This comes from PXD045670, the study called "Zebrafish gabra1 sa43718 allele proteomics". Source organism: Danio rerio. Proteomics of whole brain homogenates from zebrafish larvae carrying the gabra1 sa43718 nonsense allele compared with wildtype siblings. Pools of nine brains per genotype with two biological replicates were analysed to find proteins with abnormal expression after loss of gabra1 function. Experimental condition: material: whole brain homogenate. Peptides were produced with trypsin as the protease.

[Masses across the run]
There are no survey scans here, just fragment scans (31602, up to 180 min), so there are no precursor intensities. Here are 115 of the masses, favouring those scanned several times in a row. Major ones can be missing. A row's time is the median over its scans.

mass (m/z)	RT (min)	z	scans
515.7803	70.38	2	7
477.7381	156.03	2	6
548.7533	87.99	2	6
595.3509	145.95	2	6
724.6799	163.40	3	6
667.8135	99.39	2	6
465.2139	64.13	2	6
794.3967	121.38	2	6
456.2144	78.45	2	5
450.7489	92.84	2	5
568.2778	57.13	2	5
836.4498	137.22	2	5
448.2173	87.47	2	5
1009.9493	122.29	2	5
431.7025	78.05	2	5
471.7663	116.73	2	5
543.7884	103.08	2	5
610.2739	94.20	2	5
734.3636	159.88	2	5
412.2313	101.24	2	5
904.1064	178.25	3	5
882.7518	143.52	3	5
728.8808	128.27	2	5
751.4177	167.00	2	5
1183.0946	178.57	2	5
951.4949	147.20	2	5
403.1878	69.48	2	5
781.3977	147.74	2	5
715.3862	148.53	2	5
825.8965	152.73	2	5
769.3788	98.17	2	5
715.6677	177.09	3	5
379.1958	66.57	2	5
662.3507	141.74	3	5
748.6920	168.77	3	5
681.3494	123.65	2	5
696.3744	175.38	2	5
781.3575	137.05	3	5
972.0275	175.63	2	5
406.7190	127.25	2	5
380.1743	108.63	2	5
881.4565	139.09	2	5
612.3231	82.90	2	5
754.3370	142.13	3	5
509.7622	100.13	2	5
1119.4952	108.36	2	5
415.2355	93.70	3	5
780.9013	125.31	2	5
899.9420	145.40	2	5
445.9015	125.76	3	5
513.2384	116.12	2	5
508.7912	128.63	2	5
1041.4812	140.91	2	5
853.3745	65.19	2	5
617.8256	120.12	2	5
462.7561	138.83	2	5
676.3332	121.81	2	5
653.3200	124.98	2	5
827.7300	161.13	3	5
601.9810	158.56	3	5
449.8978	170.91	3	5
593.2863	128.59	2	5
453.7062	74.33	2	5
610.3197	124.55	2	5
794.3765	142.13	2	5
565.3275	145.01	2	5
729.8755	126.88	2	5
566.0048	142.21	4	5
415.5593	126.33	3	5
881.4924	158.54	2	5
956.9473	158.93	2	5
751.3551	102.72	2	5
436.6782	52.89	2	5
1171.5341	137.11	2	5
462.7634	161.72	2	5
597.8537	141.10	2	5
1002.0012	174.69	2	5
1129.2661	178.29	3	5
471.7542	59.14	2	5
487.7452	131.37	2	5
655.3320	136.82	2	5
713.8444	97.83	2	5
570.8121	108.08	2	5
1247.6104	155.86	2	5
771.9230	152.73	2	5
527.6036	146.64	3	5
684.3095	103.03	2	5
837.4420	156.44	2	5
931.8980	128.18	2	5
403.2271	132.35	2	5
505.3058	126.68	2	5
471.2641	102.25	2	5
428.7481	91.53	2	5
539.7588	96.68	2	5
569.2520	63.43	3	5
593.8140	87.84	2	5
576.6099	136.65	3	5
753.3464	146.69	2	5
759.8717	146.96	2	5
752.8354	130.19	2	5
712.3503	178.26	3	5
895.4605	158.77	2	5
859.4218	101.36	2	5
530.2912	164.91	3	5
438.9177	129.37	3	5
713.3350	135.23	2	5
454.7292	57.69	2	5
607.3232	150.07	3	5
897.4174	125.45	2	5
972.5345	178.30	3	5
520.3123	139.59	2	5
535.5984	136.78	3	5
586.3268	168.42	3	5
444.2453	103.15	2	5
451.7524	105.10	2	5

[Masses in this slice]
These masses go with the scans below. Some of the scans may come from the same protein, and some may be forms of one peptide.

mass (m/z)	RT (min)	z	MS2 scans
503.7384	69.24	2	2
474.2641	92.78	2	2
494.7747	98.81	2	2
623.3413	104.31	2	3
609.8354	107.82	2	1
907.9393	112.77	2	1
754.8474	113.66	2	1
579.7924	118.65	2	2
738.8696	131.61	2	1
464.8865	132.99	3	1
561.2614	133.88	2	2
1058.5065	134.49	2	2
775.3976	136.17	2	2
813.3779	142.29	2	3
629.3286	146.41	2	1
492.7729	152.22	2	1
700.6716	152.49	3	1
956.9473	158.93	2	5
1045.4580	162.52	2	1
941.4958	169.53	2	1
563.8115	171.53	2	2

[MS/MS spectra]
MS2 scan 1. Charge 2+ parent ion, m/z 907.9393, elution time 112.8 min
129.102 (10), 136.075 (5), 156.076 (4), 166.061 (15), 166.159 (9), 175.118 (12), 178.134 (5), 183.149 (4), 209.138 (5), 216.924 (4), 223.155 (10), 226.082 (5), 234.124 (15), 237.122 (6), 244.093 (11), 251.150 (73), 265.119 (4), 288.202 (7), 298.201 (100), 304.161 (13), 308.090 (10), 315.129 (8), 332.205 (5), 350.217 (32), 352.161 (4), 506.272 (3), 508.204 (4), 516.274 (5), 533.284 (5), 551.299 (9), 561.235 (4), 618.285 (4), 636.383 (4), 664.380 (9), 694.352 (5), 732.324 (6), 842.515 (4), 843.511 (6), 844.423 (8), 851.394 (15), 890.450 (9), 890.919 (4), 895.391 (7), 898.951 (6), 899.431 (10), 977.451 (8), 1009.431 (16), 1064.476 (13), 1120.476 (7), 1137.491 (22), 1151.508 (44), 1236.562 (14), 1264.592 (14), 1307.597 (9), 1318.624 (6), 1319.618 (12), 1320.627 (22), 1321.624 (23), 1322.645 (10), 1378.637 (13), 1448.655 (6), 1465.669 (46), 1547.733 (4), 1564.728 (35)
Top hit: LHVSNISSGC[+57.0215]TNQELR
Conf.: 90%
Alternatives: nothing close
Matched peaks:
m/z 175.12: y(1)
m/z 288.20: y(2)
m/z 977.45: y(8)
m/z 1064.48: y(9)
m/z 1151.51: y(10)
m/z 1264.59: y(11)
m/z 1378.64: y(12)
m/z 1465.67: y(13)
m/z 1564.73: y(14)
m/z 851.39: y(15)++
m/z 251.15: b(2)
m/z 350.22: b(3)
m/z 551.30: b(5)
m/z 664.38: b(6)
m/z 1448.66: y(13)-NH3
m/z 332.21: b(3)-H2O
m/z 533.28: b(5)-H2O
m/z 223.16: a(2)
m/z 636.38: a(6)
m/z 899.43: precursor-NH3++
Probable second peptide in the scan: TYNEAVQNYNAQDER, charge 2, m/z 907.90; its peaks: b(2) 265.12, y(2) 304.16, b(4) 508.20, y(5) 618.29, y(6) 732.32, y(7) 895.39, y(8) 1009.43, y(9) 1137.49, y(10) 1236.56, y(11) 1307.60

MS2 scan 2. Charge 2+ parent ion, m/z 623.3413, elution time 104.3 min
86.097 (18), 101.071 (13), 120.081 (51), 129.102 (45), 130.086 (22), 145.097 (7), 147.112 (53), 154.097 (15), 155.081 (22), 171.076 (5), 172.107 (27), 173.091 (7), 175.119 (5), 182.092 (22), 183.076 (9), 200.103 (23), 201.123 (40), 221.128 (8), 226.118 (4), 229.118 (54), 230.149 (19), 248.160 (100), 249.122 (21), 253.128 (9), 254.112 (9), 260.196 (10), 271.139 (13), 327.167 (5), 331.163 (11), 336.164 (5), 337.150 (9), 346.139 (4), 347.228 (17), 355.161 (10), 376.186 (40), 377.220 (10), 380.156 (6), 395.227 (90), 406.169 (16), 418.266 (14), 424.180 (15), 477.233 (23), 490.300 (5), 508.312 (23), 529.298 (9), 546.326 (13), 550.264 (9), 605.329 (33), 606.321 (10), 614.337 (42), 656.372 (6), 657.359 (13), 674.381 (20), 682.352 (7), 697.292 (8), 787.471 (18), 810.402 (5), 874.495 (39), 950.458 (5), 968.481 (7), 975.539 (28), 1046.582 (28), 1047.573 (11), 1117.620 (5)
Top hit: QAATSLQQASLK
Conf.: 99%
Alternatives: nothing close
Matched peaks:
m/z 147.11: y(1)
m/z 260.20: y(2)
m/z 347.23: y(3)
m/z 418.27: y(4)
m/z 546.33: y(5)
m/z 674.38: y(6)
m/z 787.47: y(7)
m/z 874.50: y(8)
m/z 975.54: y(9)
m/z 1046.58: y(10)
m/z 1117.62: y(11)
m/z 200.10: b(2)
m/z 271.14: b(3)
m/z 129.10: y(1)-H2O
m/z 130.09: y(1)-NH3
m/z 529.30: y(5)-NH3
m/z 656.37: y(6)-H2O
m/z 657.36: y(6)-NH3
m/z 182.09: b(2)-H2O
m/z 183.08: b(2)-NH3
m/z 253.13: b(3)-H2O
m/z 254.11: b(3)-NH3
m/z 355.16: b(4)-NH3
m/z 682.35: b(7)-H2O
m/z 810.40: b(8)-H2O
m/z 968.48: b(10)-H2O
m/z 101.07: a(1)
m/z 172.11: a(2)
m/z 614.34: precursor-H2O++
m/z 145.10: internal-AT-CO
m/z 155.08: internal-AT-H2O
m/z 173.09: internal-AT
m/z 201.12: internal-SL
m/z 331.16: internal-AATS
m/z 86.10: immonium L/I

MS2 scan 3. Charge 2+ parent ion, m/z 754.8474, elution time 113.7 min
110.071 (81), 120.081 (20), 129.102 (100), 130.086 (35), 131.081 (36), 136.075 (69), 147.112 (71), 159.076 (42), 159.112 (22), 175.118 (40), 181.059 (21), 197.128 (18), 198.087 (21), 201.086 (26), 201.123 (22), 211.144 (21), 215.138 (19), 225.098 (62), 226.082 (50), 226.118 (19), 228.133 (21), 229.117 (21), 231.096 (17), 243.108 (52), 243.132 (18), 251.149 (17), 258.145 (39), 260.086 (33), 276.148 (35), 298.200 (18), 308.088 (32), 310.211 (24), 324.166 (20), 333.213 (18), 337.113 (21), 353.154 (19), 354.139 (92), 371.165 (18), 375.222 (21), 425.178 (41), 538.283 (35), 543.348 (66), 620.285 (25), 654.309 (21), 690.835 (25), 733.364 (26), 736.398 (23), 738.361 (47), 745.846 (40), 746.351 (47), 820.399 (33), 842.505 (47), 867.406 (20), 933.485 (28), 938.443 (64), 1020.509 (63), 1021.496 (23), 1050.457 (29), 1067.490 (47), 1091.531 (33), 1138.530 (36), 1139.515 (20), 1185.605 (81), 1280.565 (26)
Top hit: QNQAEAEAEYVEK
Conf.: 99%
Alternatives: nothing close
Matched peaks:
m/z 147.11: y(1)
m/z 375.22: y(3)
m/z 538.28: y(4)
m/z 738.36: y(6)
m/z 867.41: y(7)
m/z 938.44: y(8)
m/z 1067.49: y(9)
m/z 1138.53: y(10)
m/z 243.11: b(2)
m/z 371.17: b(3)
m/z 129.10: y(1)-H2O
m/z 130.09: y(1)-NH3
m/z 258.15: y(2)-H2O
m/z 1050.46: y(9)-NH3
m/z 225.10: b(2)-H2O
m/z 226.08: b(2)-NH3
m/z 353.15: b(3)-H2O
m/z 354.14: b(3)-NH3
m/z 425.18: b(4)-NH3
m/z 136.08: immonium Y

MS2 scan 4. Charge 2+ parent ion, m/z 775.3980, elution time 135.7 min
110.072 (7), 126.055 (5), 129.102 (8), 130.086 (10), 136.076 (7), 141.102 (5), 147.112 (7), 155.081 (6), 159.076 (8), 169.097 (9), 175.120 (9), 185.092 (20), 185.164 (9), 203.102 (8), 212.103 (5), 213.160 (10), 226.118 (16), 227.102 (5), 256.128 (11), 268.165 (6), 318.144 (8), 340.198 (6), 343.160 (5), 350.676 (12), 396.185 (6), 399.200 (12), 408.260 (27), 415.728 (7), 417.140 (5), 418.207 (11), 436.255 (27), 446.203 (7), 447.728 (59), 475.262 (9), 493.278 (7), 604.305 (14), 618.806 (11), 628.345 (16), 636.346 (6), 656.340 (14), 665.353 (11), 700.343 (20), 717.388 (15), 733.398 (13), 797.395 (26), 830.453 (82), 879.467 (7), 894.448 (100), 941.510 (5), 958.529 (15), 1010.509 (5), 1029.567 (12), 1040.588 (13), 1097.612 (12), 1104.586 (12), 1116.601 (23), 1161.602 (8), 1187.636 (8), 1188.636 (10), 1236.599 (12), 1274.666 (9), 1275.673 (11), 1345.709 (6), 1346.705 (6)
Top hit: GYPAGPLPPPPPM[+15.9949]SR
Conf.: 99%
Alternatives: nothing close
Matched peaks:
m/z 175.12: y(1)
m/z 700.34: y(6)
m/z 797.40: y(7)
m/z 399.20: y(7)++
m/z 894.45: y(8)
m/z 447.73: y(8)++
m/z 1104.59: y(10)
m/z 1161.60: y(11)
m/z 665.35: y(13)++
m/z 318.14: b(3)
m/z 446.20: b(5)
m/z 656.34: b(7)
m/z 636.35: y(6)-CH4SO
m/z 733.40: y(7)-CH4SO
m/z 830.45: y(8)-CH4SO
m/z 415.73: y(8)-CH4SO++
m/z 1040.59: y(10)-CH4SO
m/z 1097.61: y(11)-CH4SO
m/z 418.21: a(5)
m/z 628.35: a(7)
m/z 226.12: internal-PAG
m/z 268.17: internal-GPL
m/z 436.26: internal-PAGPL
m/z 136.08: immonium Y

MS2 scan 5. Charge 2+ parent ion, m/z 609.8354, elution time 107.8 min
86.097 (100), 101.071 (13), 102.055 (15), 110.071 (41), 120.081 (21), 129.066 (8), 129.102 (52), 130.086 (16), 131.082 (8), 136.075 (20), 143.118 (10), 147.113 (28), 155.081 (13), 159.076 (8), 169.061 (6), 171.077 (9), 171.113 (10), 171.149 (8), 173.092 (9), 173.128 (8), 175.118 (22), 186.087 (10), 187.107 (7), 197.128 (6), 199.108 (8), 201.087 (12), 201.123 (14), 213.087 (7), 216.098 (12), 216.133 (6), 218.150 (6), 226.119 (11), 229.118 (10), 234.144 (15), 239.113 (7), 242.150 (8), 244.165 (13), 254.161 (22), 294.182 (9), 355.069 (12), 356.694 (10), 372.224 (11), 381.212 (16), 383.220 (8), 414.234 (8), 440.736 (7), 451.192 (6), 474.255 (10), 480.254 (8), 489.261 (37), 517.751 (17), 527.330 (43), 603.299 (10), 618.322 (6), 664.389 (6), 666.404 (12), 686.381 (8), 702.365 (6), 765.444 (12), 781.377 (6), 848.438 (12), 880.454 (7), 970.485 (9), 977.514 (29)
Top hit: AGLPDTHPLAAR
Conf.: 99%
Alternatives: nothing close
Matched peaks:
m/z 175.12: y(1)
m/z 527.33: y(5)
m/z 664.39: y(6)
m/z 765.44: y(7)
m/z 383.22: y(7)++
m/z 880.45: y(8)
m/z 440.74: y(8)++
m/z 977.51: y(9)
m/z 489.26: y(9)++
m/z 129.07: b(2)
m/z 242.15: b(3)
m/z 480.25: y(9)-H2O++
m/z 101.07: a(2)
m/z 451.19: internal-PDTH
m/z 86.10: immonium L/I
m/z 110.07: immonium H

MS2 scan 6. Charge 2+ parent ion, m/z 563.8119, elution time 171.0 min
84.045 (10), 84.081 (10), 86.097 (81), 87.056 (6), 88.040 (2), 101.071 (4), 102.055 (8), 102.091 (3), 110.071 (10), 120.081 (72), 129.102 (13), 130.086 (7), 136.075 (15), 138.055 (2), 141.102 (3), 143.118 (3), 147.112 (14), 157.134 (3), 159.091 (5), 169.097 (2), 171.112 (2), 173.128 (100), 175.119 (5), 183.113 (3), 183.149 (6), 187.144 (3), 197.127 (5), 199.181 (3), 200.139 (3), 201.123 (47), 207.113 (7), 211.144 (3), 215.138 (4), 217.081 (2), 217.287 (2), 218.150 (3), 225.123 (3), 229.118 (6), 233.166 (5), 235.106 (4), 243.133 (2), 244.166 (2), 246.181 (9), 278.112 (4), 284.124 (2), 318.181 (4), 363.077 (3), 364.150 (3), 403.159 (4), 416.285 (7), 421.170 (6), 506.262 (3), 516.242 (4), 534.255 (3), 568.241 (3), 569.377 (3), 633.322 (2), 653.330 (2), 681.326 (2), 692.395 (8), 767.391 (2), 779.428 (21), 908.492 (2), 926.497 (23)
Top hit: SLFSEFGIVK
Conf.: 99%
Alternatives: nothing close
Matched peaks:
m/z 147.11: y(1)
m/z 246.18: y(2)
m/z 416.29: y(4)
m/z 692.40: y(6)
m/z 779.43: y(7)
m/z 926.50: y(8)
m/z 201.12: b(2)
m/z 129.10: y(1)-H2O
m/z 130.09: y(1)-NH3
m/z 908.49: y(8)-H2O
m/z 183.11: b(2)-H2O
m/z 173.13: a(2)
m/z 143.12: internal-GI-CO
m/z 171.11: internal-GI
m/z 207.11: internal-FS-CO
m/z 217.08: internal-SE
m/z 235.11: internal-FS
m/z 318.18: internal-FGI
m/z 364.15: internal-FSE
m/z 421.17: internal-SEFG
m/z 84.05: immonium E-H2O
m/z 84.08: immonium K-NH3
m/z 86.10: immonium L/I
m/z 102.06: immonium E
m/z 120.08: immonium F

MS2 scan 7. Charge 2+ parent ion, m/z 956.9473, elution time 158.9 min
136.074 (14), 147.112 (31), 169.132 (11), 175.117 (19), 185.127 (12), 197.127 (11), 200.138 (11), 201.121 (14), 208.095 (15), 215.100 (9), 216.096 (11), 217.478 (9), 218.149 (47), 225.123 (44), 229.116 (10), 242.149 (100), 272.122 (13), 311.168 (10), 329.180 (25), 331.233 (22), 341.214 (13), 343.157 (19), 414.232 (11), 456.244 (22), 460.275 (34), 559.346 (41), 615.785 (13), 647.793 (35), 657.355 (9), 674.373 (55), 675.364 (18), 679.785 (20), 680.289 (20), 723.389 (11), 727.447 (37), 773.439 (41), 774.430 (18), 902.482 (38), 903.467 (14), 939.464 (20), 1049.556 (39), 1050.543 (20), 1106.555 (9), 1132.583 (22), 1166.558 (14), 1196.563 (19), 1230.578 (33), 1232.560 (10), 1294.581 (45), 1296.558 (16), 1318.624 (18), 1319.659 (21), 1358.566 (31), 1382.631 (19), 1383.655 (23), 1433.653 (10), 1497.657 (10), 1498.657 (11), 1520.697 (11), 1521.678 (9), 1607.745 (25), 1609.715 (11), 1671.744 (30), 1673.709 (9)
Top hit: LQSSDGEM[+15.9949]FEVDVEIAK
Conf.: 99%
Alternatives: nothing close
Matched peaks:
m/z 147.11: y(1)
m/z 218.15: y(2)
m/z 331.23: y(3)
m/z 460.28: y(4)
m/z 559.35: y(5)
m/z 674.37: y(6)
m/z 773.44: y(7)
m/z 902.48: y(8)
m/z 1049.56: y(9)
m/z 1196.56: y(10)
m/z 1382.63: y(12)
m/z 1497.66: y(13)
m/z 1671.74: y(15)
m/z 242.15: b(2)
m/z 329.18: b(3)
m/z 200.14: y(2)-H2O
m/z 201.12: y(2)-NH3
m/z 657.36: y(6)-NH3
m/z 1132.58: y(10)-CH4SO
m/z 1607.75: y(15)-CH4SO
m/z 225.12: b(2)-NH3
m/z 311.17: b(3)-H2O
m/z 185.13: internal-IA
m/z 215.10: internal-VD
m/z 216.10: internal-QS
m/z 229.12: internal-EV
m/z 1498.66: y(13) 13C

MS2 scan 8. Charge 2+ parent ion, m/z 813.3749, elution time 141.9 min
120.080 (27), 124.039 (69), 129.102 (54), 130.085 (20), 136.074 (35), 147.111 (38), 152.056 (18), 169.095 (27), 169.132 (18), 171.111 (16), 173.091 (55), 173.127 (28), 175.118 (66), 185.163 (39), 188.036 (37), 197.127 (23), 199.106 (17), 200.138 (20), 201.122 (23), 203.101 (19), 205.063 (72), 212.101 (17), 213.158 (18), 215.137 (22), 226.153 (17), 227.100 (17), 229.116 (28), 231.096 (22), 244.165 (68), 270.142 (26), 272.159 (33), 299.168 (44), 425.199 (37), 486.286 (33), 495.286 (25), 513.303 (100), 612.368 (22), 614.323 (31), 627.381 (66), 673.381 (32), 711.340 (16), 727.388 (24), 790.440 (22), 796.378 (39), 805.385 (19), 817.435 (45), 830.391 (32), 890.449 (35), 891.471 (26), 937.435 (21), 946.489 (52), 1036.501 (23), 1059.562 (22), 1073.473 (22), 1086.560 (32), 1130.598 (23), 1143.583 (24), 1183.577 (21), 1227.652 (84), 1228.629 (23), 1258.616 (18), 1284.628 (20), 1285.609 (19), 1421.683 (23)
Top hit: GM[+15.9949]YDGPVYDVPATPK
Conf.: 90%
Alternatives: nothing close
Matched peaks:
m/z 147.11: y(1)
m/z 244.17: y(2)
m/z 513.30: y(5)
m/z 612.37: y(6)
m/z 727.39: y(7)
m/z 890.45: y(8)
m/z 1086.56: y(10)
m/z 1143.58: y(11)
m/z 1258.62: y(12)
m/z 1421.68: y(13)
m/z 711.34: y(13)++
m/z 205.06: b(2)
m/z 129.10: y(1)-H2O
m/z 130.09: y(1)-NH3
m/z 226.15: y(2)-H2O
m/z 495.29: y(5)-H2O
m/z 270.14: internal-PAT
m/z 136.07: immonium Y

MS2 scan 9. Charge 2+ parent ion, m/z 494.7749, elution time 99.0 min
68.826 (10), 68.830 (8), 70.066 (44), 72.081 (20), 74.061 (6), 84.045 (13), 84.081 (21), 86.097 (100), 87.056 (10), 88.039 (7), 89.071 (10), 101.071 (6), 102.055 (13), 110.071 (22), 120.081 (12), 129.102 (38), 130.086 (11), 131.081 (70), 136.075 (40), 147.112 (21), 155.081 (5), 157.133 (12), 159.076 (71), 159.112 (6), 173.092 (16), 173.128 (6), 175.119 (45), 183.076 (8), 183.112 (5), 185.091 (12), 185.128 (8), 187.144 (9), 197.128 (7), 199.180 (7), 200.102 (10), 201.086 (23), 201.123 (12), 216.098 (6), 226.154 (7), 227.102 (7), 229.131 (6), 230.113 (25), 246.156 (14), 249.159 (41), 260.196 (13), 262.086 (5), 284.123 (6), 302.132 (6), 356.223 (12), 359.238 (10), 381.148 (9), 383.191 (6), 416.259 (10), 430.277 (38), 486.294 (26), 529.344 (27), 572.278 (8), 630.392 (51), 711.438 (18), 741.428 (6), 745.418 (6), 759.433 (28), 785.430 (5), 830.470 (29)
Top hit: SAAETVAIAR
Conf.: 99%
Alternatives: nothing close
Matched peaks:
m/z 175.12: y(1)
m/z 246.16: y(2)
m/z 359.24: y(3)
m/z 430.28: y(4)
m/z 529.34: y(5)
m/z 630.39: y(6)
m/z 759.43: y(7)
m/z 830.47: y(8)
m/z 159.08: b(2)
m/z 230.11: b(3)
m/z 229.13: y(2)-NH3
m/z 741.43: y(7)-H2O
m/z 131.08: a(2)
m/z 157.13: internal-AI-CO
m/z 173.09: internal-AE-CO
m/z 173.13: internal-TV-CO
m/z 183.08: internal-AE-H2O
m/z 183.11: internal-TV-H2O
m/z 185.13: internal-AI
m/z 201.09: internal-AE
m/z 201.12: internal-TV
m/z 284.12: internal-AET-H2O
m/z 302.13: internal-AET
m/z 72.08: immonium V
m/z 74.06: immonium T
m/z 84.05: immonium E-H2O
m/z 86.10: immonium L/I
m/z 102.06: immonium E

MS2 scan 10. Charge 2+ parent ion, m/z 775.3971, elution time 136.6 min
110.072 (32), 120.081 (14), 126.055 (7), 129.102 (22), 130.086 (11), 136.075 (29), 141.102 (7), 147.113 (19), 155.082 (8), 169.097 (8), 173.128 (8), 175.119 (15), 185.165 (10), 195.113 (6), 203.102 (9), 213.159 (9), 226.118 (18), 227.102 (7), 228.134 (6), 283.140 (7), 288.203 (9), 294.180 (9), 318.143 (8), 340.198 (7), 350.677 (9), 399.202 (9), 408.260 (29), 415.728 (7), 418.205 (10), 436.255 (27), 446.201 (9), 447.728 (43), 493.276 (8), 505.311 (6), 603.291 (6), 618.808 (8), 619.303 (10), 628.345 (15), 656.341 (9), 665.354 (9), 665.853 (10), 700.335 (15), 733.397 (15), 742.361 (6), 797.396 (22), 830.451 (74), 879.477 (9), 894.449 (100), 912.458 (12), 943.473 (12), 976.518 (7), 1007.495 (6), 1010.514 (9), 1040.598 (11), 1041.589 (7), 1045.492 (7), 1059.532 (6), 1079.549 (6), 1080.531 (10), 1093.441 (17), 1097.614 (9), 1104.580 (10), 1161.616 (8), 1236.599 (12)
The same precursor as scan 4. The peaks in common include scan 4's y(1), y(7), y(7)++, y(8), y(8)++, y(10), y(11) and y(13)++.
Top hit: GYPAGPLPPPPPM[+15.9949]SR
Conf.: 99%
Alternatives: nothing close
Matched peaks:
m/z 175.12: y(1)
m/z 603.29: y(5)
m/z 797.40: y(7)
m/z 399.20: y(7)++
m/z 894.45: y(8)
m/z 447.73: y(8)++
m/z 1104.58: y(10)
m/z 1161.62: y(11)
m/z 665.35: y(13)++
m/z 318.14: b(3)
m/z 446.20: b(5)
m/z 656.34: b(7)
m/z 733.40: y(7)-CH4SO
m/z 830.45: y(8)-CH4SO
m/z 415.73: y(8)-CH4SO++
m/z 1097.61: y(11)-CH4SO
m/z 418.21: a(5)
m/z 628.35: a(7)
m/z 226.12: internal-PAG
m/z 436.26: internal-PAGPL
m/z 136.08: immonium Y
m/z 665.85: y(13)++ 13C

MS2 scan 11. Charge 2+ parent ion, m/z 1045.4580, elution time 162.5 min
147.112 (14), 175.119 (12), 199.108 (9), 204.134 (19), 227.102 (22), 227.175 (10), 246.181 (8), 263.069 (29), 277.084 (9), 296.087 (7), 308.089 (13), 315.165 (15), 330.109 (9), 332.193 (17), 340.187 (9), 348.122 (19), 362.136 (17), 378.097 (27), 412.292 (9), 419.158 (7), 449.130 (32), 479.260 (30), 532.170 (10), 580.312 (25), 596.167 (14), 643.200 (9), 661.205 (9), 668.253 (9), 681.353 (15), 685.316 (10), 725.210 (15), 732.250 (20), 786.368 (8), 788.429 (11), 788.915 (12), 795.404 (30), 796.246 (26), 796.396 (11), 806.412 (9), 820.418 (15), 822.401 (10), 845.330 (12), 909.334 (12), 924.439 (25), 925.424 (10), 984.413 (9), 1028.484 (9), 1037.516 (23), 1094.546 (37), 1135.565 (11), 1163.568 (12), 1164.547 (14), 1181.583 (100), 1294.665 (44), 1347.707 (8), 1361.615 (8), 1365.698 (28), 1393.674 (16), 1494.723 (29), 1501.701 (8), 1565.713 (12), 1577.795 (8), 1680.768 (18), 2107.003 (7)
Top hit: M[+15.9949]DDAM[+15.9949]EAISGLENTTFQGK
Conf.: 99%
Alternatives: nothing close
Matched peaks:
m/z 147.11: y(1)
m/z 204.13: y(2)
m/z 332.19: y(3)
m/z 479.26: y(4)
m/z 580.31: y(5)
m/z 681.35: y(6)
m/z 795.40: y(7)
m/z 924.44: y(8)
m/z 1037.52: y(9)
m/z 1094.55: y(10)
m/z 1181.58: y(11)
m/z 1294.67: y(12)
m/z 1365.70: y(13)
m/z 1494.72: y(14)
m/z 263.07: b(2)
m/z 378.10: b(3)
m/z 449.13: b(4)
m/z 596.17: b(5)
m/z 725.21: b(6)
m/z 796.25: b(7)
m/z 909.33: b(8)
m/z 315.17: y(3)-NH3
m/z 1163.57: y(11)-H2O
m/z 1164.55: y(11)-NH3
m/z 1347.71: y(13)-H2O
m/z 532.17: b(5)-CH4SO
m/z 732.25: b(7)-CH4SO
m/z 845.33: b(8)-CH4SO
m/z 277.08: internal-M[+15.9949]E
m/z 330.11: internal-AM[+15.9949]E-H2O
m/z 348.12: internal-AM[+15.9949]E
m/z 419.16: internal-AM[+15.9949]EA

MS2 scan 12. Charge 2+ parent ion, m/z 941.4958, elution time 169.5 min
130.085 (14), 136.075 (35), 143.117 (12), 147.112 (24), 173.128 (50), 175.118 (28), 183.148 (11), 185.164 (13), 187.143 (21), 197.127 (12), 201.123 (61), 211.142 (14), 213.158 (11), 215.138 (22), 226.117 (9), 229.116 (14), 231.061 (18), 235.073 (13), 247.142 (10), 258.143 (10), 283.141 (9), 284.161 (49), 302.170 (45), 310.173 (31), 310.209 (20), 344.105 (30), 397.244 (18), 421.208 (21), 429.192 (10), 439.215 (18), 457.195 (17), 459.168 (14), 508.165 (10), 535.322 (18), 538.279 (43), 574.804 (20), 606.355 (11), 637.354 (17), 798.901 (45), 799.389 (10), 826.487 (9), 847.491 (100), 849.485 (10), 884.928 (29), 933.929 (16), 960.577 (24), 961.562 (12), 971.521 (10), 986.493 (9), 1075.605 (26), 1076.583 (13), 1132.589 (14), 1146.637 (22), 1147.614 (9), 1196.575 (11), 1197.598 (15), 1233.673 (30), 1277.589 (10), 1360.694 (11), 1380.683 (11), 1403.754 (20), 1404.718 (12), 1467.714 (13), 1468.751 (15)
Top hit: TVTLSM[+15.9949]SADIPLVVEYK
Conf.: 99%
Alternatives: nothing close
Matched peaks:
m/z 147.11: y(1)
m/z 310.17: y(2)
m/z 439.22: y(3)
m/z 538.28: y(4)
m/z 637.35: y(5)
m/z 847.49: y(7)
m/z 960.58: y(8)
m/z 1075.61: y(9)
m/z 1146.64: y(10)
m/z 1233.67: y(11)
m/z 1380.68: y(12)
m/z 1467.71: y(13)
m/z 201.12: b(2)
m/z 302.17: b(3)
m/z 130.09: y(1)-NH3
m/z 421.21: y(3)-H2O
m/z 284.16: b(3)-H2O
m/z 397.24: b(4)-H2O
m/z 173.13: a(2)
m/z 183.15: internal-IP-CO
m/z 185.16: internal-LV-CO
m/z 187.14: internal-TL-CO
m/z 197.13: internal-TL-H2O
m/z 211.14: internal-IP
m/z 213.16: internal-LV
m/z 215.14: internal-TL
m/z 229.12: internal-DI
m/z 235.07: internal-SM[+15.9949]
m/z 310.21: internal-PLV
m/z 136.08: immonium Y

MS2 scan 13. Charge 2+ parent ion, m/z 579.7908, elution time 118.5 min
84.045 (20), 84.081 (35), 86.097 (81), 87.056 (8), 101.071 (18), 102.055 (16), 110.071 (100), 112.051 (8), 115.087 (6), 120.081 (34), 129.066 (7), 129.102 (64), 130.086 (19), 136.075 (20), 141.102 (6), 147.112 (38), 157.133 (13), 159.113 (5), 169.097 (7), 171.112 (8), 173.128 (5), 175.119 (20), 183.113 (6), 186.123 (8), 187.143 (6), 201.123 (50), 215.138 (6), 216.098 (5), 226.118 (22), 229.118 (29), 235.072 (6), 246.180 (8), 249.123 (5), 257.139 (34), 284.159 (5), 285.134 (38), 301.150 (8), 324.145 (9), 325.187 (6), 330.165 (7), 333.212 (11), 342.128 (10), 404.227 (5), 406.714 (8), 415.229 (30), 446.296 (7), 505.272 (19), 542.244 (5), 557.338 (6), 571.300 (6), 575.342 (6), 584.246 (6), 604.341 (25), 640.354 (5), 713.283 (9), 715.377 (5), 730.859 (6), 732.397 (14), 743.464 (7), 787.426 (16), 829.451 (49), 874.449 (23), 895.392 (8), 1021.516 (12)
Top hit: HFSPDELSVK
Conf.: 99%
Alternatives: nothing close
Matched peaks:
m/z 147.11: y(1)
m/z 246.18: y(2)
m/z 333.21: y(3)
m/z 446.30: y(4)
m/z 575.34: y(5)
m/z 874.45: y(8)
m/z 1021.52: y(9)
m/z 285.13: b(2)
m/z 584.25: b(5)
m/z 713.28: b(6)
m/z 129.10: y(1)-H2O
m/z 130.09: y(1)-NH3
m/z 895.39: b(8)-H2O
m/z 257.14: a(2)
m/z 173.13: internal-LS-CO
m/z 183.11: internal-LS-H2O
m/z 201.12: internal-LS
m/z 330.17: internal-ELS
m/z 342.13: internal-PDE
m/z 542.24: internal-PDELS
m/z 84.05: immonium E-H2O
m/z 84.08: immonium K-NH3
m/z 86.10: immonium L/I
m/z 102.06: immonium E
m/z 110.07: immonium H
m/z 120.08: immonium F

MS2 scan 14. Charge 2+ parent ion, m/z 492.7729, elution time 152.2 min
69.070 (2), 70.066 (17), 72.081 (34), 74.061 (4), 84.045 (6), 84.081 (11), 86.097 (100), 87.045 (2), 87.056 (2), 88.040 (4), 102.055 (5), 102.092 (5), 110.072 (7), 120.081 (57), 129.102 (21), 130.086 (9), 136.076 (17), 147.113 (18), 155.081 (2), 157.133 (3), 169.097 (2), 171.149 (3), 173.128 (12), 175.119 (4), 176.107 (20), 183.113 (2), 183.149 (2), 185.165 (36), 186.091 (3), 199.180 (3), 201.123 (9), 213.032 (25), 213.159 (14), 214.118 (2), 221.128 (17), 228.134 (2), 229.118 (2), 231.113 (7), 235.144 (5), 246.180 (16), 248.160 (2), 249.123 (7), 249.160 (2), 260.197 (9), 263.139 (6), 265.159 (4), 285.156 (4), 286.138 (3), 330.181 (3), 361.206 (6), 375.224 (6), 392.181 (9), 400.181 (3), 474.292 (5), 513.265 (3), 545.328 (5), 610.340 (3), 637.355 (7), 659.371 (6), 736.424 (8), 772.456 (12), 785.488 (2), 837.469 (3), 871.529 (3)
Top hit: FTVYLDVK
Conf.: 99%
Alternatives: nothing close
Matched peaks:
m/z 147.11: y(1)
m/z 246.18: y(2)
m/z 361.21: y(3)
m/z 474.29: y(4)
m/z 637.36: y(5)
m/z 736.42: y(6)
m/z 837.47: y(7)
m/z 249.12: b(2)
m/z 129.10: y(1)-H2O
m/z 130.09: y(1)-NH3
m/z 231.11: b(2)-H2O
m/z 330.18: b(3)-H2O
m/z 221.13: a(2)
m/z 173.13: internal-TV-CO
m/z 183.11: internal-TV-H2O
m/z 201.12: internal-TV
m/z 229.12: internal-LD
m/z 235.14: internal-VY-CO
m/z 263.14: internal-VY
m/z 392.18: internal-YLD
m/z 72.08: immonium V
m/z 74.06: immonium T
m/z 84.08: immonium K-NH3
m/z 86.10: immonium L/I
m/z 88.04: immonium D
m/z 120.08: immonium F
m/z 136.08: immonium Y
Probable second peptide in the scan: IVLNGIDLK, charge 2, m/z 492.81; its peaks: b(2) 213.16, y(2) 260.20, y(3) 375.22, y(5) 545.33, y(6) 659.37, y(7) 772.46, y(8) 871.53

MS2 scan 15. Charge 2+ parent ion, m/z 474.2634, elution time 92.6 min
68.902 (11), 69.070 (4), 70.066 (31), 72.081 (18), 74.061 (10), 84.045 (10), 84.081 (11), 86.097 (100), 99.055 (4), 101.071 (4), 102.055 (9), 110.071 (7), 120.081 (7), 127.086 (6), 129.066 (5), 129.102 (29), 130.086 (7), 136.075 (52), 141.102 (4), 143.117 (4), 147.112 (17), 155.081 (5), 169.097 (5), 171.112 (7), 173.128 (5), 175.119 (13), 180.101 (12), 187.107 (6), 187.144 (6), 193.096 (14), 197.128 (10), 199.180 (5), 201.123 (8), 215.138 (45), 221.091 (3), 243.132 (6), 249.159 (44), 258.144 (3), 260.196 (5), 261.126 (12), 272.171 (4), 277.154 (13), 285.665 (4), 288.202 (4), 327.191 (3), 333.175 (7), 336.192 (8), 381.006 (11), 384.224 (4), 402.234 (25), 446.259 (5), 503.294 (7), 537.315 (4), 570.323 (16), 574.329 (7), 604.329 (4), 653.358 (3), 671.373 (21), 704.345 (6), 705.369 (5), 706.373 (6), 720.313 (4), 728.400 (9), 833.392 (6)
Top hit: YITPAPSAK
Conf.: 99%
Alternatives: nothing close
Matched peaks:
m/z 147.11: y(1)
m/z 402.23: y(4)
m/z 570.32: y(6)
m/z 285.67: y(6)++
m/z 671.37: y(7)
m/z 336.19: y(7)++
m/z 277.15: b(2)
m/z 129.10: y(1)-H2O
m/z 130.09: y(1)-NH3
m/z 201.12: y(2)-NH3
m/z 384.22: y(4)-H2O
m/z 653.36: y(7)-H2O
m/z 249.16: a(2)
m/z 141.10: internal-PA-CO
m/z 169.10: internal-PA
m/z 187.14: internal-IT-CO
m/z 197.13: internal-IT-H2O
m/z 215.14: internal-IT
m/z 70.07: immonium P
m/z 74.06: immonium T
m/z 84.08: immonium K-NH3
m/z 86.10: immonium L/I
m/z 136.08: immonium Y
Probable second peptide in the scan: IEEELGEK, charge 2, m/z 473.74; its peaks: b(2) 243.13, y(3) 333.18, y(4) 446.26, y(6) 704.35, y(7) 833.39

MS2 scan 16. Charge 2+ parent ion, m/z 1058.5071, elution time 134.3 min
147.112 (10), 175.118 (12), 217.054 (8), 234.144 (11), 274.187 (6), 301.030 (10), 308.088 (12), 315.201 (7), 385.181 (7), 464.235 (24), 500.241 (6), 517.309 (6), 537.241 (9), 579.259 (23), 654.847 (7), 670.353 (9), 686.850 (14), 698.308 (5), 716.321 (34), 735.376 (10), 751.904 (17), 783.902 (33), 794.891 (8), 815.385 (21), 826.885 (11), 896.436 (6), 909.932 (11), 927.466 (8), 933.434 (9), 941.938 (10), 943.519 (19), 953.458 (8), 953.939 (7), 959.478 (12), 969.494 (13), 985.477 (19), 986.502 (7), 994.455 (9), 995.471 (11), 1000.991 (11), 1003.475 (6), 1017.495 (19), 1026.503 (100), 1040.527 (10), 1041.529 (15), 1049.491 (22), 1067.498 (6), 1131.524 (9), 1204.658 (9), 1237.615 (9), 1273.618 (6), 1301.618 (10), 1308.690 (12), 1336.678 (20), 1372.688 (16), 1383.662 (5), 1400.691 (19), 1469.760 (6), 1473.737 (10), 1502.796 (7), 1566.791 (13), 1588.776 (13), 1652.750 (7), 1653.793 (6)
Top hit: DRVEAVNM[+15.9949]AEGIVHDTESK
Conf.: 99%
Alternatives: nothing close
Matched peaks:
m/z 147.11: y(1)
m/z 234.14: y(2)
m/z 464.24: y(4)
m/z 579.26: y(5)
m/z 716.32: y(6)
m/z 815.39: y(7)
m/z 985.48: y(9)
m/z 1000.99: y(18)++
m/z 500.24: b(4)
m/z 670.35: b(6)
m/z 1131.52: b(10)
m/z 1301.62: b(12)
m/z 1400.69: b(13)
m/z 1652.75: b(15)
m/z 826.89: b(15)++
m/z 941.94: b(17)++
m/z 698.31: y(6)-H2O
m/z 1237.62: b(12)-CH4SO
m/z 1336.68: b(13)-CH4SO
m/z 1383.66: b(13)-NH3
m/z 1473.74: b(14)-CH4SO
m/z 1588.78: b(15)-CH4SO
m/z 933.43: b(17)-NH3++
m/z 1273.62: a(12)
m/z 1372.69: a(13)
m/z 1026.50: precursor-CH4SO++
m/z 1049.49: precursor-H2O++

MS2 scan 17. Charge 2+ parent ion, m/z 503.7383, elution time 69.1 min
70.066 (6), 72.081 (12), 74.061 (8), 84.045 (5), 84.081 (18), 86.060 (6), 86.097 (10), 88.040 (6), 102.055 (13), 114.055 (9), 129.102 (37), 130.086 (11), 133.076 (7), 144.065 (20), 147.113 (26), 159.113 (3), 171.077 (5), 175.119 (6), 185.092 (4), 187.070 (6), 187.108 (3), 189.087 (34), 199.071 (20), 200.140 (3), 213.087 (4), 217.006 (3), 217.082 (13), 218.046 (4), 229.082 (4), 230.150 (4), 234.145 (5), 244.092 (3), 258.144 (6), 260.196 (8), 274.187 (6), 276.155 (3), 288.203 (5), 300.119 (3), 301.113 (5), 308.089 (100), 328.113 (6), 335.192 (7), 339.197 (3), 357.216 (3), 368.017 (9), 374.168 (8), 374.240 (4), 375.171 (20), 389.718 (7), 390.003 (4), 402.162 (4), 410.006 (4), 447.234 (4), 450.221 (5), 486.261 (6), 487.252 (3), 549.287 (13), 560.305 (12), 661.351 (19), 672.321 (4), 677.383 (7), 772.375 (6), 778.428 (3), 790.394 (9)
Top hit: DTETGENIK
Conf.: 99%
Alternatives: nothing close
Matched peaks:
m/z 147.11: y(1)
m/z 260.20: y(2)
m/z 374.24: y(3)
m/z 560.31: y(5)
m/z 661.35: y(6)
m/z 790.39: y(7)
m/z 217.08: b(2)
m/z 129.10: y(1)-H2O
m/z 130.09: y(1)-NH3
m/z 357.22: y(3)-NH3
m/z 486.26: y(4)-NH3
m/z 199.07: b(2)-H2O
m/z 328.11: b(3)-H2O
m/z 88.04: a(1)
m/z 189.09: a(2)
m/z 301.11: internal-GEN
m/z 402.16: internal-TGEN
m/z 74.06: immonium T
m/z 84.05: immonium E-H2O
m/z 84.08: immonium K-NH3
m/z 86.10: immonium L/I
m/z 102.06: immonium E

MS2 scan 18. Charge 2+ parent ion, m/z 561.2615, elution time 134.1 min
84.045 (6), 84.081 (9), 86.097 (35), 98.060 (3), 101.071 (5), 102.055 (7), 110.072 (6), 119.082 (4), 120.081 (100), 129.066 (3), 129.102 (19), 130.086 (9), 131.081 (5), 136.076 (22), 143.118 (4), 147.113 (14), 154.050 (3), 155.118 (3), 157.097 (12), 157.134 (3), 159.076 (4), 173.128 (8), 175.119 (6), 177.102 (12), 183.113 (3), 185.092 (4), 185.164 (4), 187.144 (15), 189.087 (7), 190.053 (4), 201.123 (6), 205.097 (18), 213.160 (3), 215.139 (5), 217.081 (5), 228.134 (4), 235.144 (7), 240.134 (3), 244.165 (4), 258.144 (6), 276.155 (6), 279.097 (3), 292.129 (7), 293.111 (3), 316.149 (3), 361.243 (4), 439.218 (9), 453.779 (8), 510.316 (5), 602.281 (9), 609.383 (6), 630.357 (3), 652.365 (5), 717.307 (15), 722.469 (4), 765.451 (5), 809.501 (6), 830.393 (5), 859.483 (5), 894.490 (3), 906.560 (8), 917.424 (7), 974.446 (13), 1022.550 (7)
Top hit: FGSIDYYEK
Conf.: 99%
Alternatives: nothing close
Matched peaks:
m/z 147.11: y(1)
m/z 276.16: y(2)
m/z 439.22: y(3)
m/z 602.28: y(4)
m/z 717.31: y(5)
m/z 830.39: y(6)
m/z 917.42: y(7)
m/z 974.45: y(8)
m/z 205.10: b(2)
m/z 292.13: b(3)
m/z 129.10: y(1)-H2O
m/z 130.09: y(1)-NH3
m/z 258.14: y(2)-H2O
m/z 177.10: a(2)
m/z 173.13: internal-SI-CO
m/z 183.11: internal-SI-H2O
m/z 201.12: internal-SI
m/z 279.10: internal-DY
m/z 293.11: internal-YE
m/z 316.15: internal-SID
m/z 84.05: immonium E-H2O
m/z 84.08: immonium K-NH3
m/z 86.10: immonium L/I
m/z 102.06: immonium E
m/z 120.08: immonium F
m/z 136.08: immonium Y
Probable second peptide in the scan: TLPSLVVHVR, charge 2, m/z 560.85; its peaks: y(1) 175.12, b(2) 215.14, y(4) 510.32, y(5) 609.38, y(6) 722.47, y(7) 809.50

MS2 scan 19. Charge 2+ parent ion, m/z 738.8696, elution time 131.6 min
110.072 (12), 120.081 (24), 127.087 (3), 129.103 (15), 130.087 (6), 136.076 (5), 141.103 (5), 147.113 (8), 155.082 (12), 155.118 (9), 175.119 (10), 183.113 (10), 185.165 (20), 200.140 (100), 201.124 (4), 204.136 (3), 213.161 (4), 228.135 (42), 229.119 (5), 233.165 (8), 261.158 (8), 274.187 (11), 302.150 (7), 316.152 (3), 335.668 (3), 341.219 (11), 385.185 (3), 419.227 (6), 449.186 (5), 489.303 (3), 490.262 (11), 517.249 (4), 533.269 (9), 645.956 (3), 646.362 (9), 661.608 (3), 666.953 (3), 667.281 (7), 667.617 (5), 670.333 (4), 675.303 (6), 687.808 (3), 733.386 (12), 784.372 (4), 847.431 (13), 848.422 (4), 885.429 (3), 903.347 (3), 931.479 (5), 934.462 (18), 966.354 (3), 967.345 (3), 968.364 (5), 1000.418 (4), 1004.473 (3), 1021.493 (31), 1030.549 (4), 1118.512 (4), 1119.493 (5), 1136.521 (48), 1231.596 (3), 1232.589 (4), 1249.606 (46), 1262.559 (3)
Top hit: NILDSSNSGVSEVR
Conf.: 99%
Alternatives: nothing close
Matched peaks:
m/z 175.12: y(1)
m/z 274.19: y(2)
m/z 490.26: y(4)
m/z 733.39: y(7)
m/z 847.43: y(8)
m/z 934.46: y(9)
m/z 1021.49: y(10)
m/z 1136.52: y(11)
m/z 1249.61: y(12)
m/z 228.14: b(2)
m/z 341.22: b(3)
m/z 1004.47: y(10)-NH3
m/z 1118.51: y(11)-H2O
m/z 1119.49: y(11)-NH3
m/z 1231.60: y(12)-H2O
m/z 1232.59: y(12)-NH3
m/z 200.14: a(2)
m/z 201.12: internal-LD-CO
m/z 229.12: internal-LD
m/z 316.15: internal-LDS
Probable second peptide in the scan: VIPGFM[+15.9949]C[+57.0215]QGGDFTNHNGTGGK, charge 3, m/z 737.33; its peaks: y(1) 147.11, y(2) 204.14, b(2) 213.16, y(3) 261.16, y(5) 419.23, y(6) 533.27, y(7) 670.33, y(8) 784.37

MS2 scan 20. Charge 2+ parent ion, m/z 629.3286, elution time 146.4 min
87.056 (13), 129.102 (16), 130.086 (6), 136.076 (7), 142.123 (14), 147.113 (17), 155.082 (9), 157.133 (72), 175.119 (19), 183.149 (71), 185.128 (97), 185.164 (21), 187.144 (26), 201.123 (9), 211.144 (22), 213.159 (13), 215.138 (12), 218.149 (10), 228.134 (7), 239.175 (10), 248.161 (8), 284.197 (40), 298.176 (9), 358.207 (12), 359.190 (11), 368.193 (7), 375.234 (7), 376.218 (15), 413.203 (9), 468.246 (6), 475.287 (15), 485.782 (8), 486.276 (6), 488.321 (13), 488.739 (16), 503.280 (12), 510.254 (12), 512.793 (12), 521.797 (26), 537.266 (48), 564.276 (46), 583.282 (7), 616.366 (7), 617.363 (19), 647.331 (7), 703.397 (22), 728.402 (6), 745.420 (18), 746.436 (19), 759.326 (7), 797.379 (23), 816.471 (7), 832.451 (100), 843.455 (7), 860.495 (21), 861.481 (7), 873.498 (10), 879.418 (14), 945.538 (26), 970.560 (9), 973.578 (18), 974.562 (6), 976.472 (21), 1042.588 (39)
Top hit: LAPPSLDPYER
Conf.: 99%
Alternatives: nothing close
Matched peaks:
m/z 175.12: y(1)
m/z 564.28: y(4)
m/z 879.42: y(7)
m/z 976.47: y(8)
m/z 488.74: y(8)++
m/z 537.27: y(9)++
m/z 185.13: b(2)
m/z 157.13: a(2)
m/z 298.18: internal-PSL
m/z 413.20: internal-PSLD
m/z 510.25: internal-PPSLD
m/z 136.08: immonium Y
Probable second peptide in the scan: GDNPGISIGDIAK, charge 2, m/z 628.83; its peaks: y(1) 147.11, y(2) 218.15, y(5) 503.28, y(6) 616.37, y(7) 703.40, y(9) 873.50, y(10) 970.56

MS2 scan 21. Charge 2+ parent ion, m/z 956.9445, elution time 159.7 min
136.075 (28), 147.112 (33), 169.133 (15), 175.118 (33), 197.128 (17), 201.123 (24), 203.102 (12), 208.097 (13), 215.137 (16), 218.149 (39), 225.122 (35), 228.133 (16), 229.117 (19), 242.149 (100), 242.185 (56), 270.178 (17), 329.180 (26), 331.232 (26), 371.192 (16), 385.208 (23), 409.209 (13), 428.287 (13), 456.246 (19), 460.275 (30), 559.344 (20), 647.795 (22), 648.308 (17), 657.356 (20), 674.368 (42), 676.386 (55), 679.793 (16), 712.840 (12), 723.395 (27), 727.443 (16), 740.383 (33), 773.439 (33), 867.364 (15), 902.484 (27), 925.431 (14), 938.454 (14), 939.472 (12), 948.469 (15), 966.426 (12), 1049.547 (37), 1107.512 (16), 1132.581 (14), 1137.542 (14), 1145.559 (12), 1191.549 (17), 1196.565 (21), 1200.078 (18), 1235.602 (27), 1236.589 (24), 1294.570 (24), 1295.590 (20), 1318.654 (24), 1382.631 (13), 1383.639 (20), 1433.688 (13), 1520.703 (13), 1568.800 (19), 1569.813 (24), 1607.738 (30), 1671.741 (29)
The same precursor as scan 7. Recurring here: scan 7's y(4), y(5), y(6), y(7), y(8), y(9), y(12) and y(15).
Top hit: LQSSDGEM[+15.9949]FEVDVEIAK
Conf.: 99%
Alternatives: nothing close
Matched peaks:
m/z 147.11: y(1)
m/z 218.15: y(2)
m/z 331.23: y(3)
m/z 460.28: y(4)
m/z 559.34: y(5)
m/z 674.37: y(6)
m/z 773.44: y(7)
m/z 902.48: y(8)
m/z 1049.55: y(9)
m/z 1382.63: y(12)
m/z 1671.74: y(15)
m/z 242.15: b(2)
m/z 329.18: b(3)
m/z 201.12: y(2)-NH3
m/z 1132.58: y(10)-CH4SO
m/z 1318.65: y(12)-CH4SO
m/z 1520.70: y(14)-CH4SO
m/z 1607.74: y(15)-CH4SO
m/z 225.12: b(2)-NH3
m/z 1383.64: y(12) 13C

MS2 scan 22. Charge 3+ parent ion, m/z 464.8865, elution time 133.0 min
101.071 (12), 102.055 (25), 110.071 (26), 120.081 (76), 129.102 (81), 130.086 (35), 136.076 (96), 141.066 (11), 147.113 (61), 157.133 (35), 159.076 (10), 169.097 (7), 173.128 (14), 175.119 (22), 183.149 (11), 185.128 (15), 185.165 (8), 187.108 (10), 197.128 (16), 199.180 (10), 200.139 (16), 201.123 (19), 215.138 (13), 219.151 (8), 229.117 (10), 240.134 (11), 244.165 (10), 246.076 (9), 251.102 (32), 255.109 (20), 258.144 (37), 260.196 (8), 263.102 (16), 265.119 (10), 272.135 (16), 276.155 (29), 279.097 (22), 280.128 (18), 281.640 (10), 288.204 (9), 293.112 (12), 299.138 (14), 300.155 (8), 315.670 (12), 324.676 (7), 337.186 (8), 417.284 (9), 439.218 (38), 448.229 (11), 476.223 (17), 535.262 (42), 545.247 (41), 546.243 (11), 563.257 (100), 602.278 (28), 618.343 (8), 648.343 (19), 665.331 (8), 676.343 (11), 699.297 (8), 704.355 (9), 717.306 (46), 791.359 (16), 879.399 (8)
Relative to scan 18, the neutral mass is about 271.13 Da heavier. The peaks in common include scan 18's y(1), y(2), y(3), y(4) and y(5). Shifted by that mass: that scan's b(2) to 476.22 (b(4) here), b(3) to 563.26 (b(5) here).
Top hit: DRFGSIDYYEK
Conf.: 99%
Alternatives: nothing close
Matched peaks:
m/z 147.11: y(1)
m/z 276.16: y(2)
m/z 439.22: y(3)
m/z 602.28: y(4)
m/z 717.31: y(5)
m/z 272.14: b(2)
m/z 476.22: b(4)
m/z 563.26: b(5)
m/z 676.34: b(6)
m/z 791.36: b(7)
m/z 129.10: y(1)-H2O
m/z 130.09: y(1)-NH3
m/z 258.14: y(2)-H2O
m/z 699.30: y(5)-H2O
m/z 255.11: b(2)-NH3
m/z 545.25: b(5)-H2O
m/z 448.23: a(4)
m/z 535.26: a(5)
m/z 648.34: a(6)
m/z 173.13: internal-SI-CO
m/z 201.12: internal-SI
m/z 229.12: internal-ID
m/z 251.10: internal-DY-CO
m/z 265.12: internal-YE-CO
m/z 279.10: internal-DY
m/z 293.11: internal-YE
m/z 102.06: immonium E
m/z 120.08: immonium F
m/z 136.08: immonium Y

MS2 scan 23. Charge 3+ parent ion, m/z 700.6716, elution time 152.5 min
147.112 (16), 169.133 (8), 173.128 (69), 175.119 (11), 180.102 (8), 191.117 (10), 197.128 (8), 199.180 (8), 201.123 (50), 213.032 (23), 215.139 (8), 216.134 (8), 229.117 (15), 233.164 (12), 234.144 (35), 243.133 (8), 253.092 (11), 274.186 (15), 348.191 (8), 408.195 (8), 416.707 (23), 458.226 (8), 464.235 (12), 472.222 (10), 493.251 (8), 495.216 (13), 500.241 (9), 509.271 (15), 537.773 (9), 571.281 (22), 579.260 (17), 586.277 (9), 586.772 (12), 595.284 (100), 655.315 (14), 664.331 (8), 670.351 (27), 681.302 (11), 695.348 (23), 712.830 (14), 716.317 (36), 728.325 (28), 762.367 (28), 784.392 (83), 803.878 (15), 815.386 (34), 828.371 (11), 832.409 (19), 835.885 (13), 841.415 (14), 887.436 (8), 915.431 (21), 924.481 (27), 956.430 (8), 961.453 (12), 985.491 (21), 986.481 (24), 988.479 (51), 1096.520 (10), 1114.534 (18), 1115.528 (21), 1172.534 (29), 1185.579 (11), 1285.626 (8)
Relative to scan 16, this peptide measures about 16.01 Da lighter. Recurring here: that scan's b(6), y(1), y(2), y(4), y(5), y(6), y(7) and y(9). Moved by the same mass: scan 16's b(12) to 1285.63.
Top hit: DRVEAVNMAEGIVHDTESK
Conf.: 99%
Alternatives: nothing close
Matched peaks:
m/z 147.11: y(1)
m/z 234.14: y(2)
m/z 464.24: y(4)
m/z 579.26: y(5)
m/z 716.32: y(6)
m/z 815.39: y(7)
m/z 408.20: y(7)++
m/z 985.49: y(9)
m/z 493.25: y(9)++
m/z 1114.53: y(10)
m/z 1185.58: y(11)
m/z 500.24: b(4)
m/z 571.28: b(5)
m/z 670.35: b(6)
m/z 784.39: b(7)
m/z 915.43: b(8)
m/z 458.23: b(8)++
m/z 986.48: b(9)
m/z 1172.53: b(11)
m/z 586.77: b(11)++
m/z 1285.63: b(12)
m/z 216.13: y(2)-H2O
m/z 1096.52: y(10)-H2O
m/z 887.44: a(8)
m/z 1115.53: y(10) 13C

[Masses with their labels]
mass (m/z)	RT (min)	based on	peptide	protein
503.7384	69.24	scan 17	DTETGENIK	hspa9
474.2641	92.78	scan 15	YITPAPSAK	crmp1
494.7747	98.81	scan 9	SAAETVAIAR	crmp1
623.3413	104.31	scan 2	QAATSLQQASLK	hspa9
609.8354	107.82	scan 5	AGLPDTHPLAAR	umps
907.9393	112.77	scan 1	LHVSNISSGC[+57.0215]TNQELR	rbm4.2
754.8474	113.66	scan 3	QNQAEAEAEYVEK	pccb
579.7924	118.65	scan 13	HFSPDELSVK	cryaa
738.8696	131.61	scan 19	NILDSSNSGVSEVR	cryaa
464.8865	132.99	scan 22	DRFGSIDYYEK	rbm4.2
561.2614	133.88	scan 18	FGSIDYYEK	rbm4.2
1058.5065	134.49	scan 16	DRVEAVNM[+15.9949]AEGIVHDTESK	hspa9
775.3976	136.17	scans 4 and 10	GYPAGPLPPPPPM[+15.9949]SR	rbm4.2
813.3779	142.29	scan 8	GM[+15.9949]YDGPVYDVPATPK	crmp1
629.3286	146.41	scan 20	LAPPSLDPYER	rbm4.2
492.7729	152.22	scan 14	FTVYLDVK	cryaa
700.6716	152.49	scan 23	DRVEAVNMAEGIVHDTESK	hspa9
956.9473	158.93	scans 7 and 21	LQSSDGEM[+15.9949]FEVDVEIAK	skp1
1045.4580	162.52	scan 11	M[+15.9949]DDAM[+15.9949]EAISGLENTTFQGK	rbm4.2
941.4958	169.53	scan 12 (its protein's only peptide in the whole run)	TVTLSM[+15.9949]SADIPLVVEYK	pcna (rests on one peptide)
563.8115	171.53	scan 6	SLFSEFGIVK	rbm4.2

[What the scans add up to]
- Scans 1, 4, 6, 10, 11, 18, 20 and 22: 7 peptides of RNA binding motif protein 4.2 (rbm4.2, Q803F7). These scans cover residues 20-29, 80-95, 121-139, 214-228, 261-271 and 308-318 of its 385 residues.
- Scans 2, 16, 17 and 23: 3 peptides of Stress-70 protein, mitochondrial (hspa9, Q5XJ12). These scans cover residues 580-598 and 629-649 of its 682 residues.
- Scans 8, 9 and 15: 3 peptides of Dihydropyrimidinase-related protein 1 (crmp1, A0A8M2B701). These scans cover residues 361-370 and 599-622 of its 674 residues.
- Scans 13, 14 and 19: 3 peptides of Alpha-crystallin A chain isoform X1 (cryaa, A0AC58J9L9). These scans cover residues 53-66 and 72-89 of its 173 residues.